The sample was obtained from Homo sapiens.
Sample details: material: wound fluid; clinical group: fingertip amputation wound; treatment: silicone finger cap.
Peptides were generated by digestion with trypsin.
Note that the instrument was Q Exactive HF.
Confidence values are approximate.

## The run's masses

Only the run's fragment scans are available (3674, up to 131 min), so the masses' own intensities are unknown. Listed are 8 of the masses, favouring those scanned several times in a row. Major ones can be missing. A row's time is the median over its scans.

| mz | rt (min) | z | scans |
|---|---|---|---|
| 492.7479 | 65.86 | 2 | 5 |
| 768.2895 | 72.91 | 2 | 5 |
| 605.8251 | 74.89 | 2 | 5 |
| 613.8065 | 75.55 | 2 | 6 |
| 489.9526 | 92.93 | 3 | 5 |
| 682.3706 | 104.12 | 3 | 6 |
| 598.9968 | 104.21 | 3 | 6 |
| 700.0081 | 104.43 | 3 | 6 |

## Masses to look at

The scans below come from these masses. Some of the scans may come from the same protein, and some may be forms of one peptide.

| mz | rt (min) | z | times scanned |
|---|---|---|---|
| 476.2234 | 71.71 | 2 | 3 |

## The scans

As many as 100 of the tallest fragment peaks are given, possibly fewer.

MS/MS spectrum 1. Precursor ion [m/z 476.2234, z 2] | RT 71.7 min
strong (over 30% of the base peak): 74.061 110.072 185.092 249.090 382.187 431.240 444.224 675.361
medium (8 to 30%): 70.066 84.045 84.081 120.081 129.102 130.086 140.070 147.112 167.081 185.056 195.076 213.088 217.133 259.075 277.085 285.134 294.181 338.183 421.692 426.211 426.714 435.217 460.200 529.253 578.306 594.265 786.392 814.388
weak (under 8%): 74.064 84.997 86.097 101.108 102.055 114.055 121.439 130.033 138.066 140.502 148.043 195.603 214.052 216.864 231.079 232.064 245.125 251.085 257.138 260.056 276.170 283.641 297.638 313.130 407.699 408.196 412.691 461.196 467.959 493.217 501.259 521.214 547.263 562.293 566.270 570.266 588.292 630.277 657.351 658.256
ID: M[+15.9949]EPFHFK [0.99]
Protein: Plasma protease C1 inhibitor (SERPING1, P05155)
Ions assigned: {"147.112": "y1", "294.181": "y2", "431.240": "y3", "578.306": "y4", "675.361": "y5", "338.183": "y5++", "277.085": "b2", "129.102": "y1-H2O", "130.086": "y1-NH3", "276.170": "y2-H2O", "786.392": "y6-H2O", "213.088": "b2-CH4SO", "259.075": "b2-H2O", "594.265": "b5-CH4SO", "249.090": "a2", "444.224": "parent-CH4SO++", "257.138": "internal FH-CO", "285.134": "internal FH", "382.187": "internal PFH", "529.253": "internal PFHF", "70.066": "imm P", "84.045": "imm E-H2O", "84.081": "imm K-NH3", "101.108": "imm K", "102.055": "imm E", "110.072": "imm H", "120.081": "imm F"}

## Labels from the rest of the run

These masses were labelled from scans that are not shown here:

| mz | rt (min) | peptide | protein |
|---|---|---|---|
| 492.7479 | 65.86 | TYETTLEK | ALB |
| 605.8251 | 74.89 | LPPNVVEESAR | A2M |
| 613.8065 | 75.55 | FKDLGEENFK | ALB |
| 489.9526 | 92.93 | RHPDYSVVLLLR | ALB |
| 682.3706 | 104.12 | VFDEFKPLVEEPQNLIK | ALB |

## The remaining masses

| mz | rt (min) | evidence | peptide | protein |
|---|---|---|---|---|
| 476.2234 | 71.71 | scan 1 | M[+15.9949]EPFHFK | SERPING1 |
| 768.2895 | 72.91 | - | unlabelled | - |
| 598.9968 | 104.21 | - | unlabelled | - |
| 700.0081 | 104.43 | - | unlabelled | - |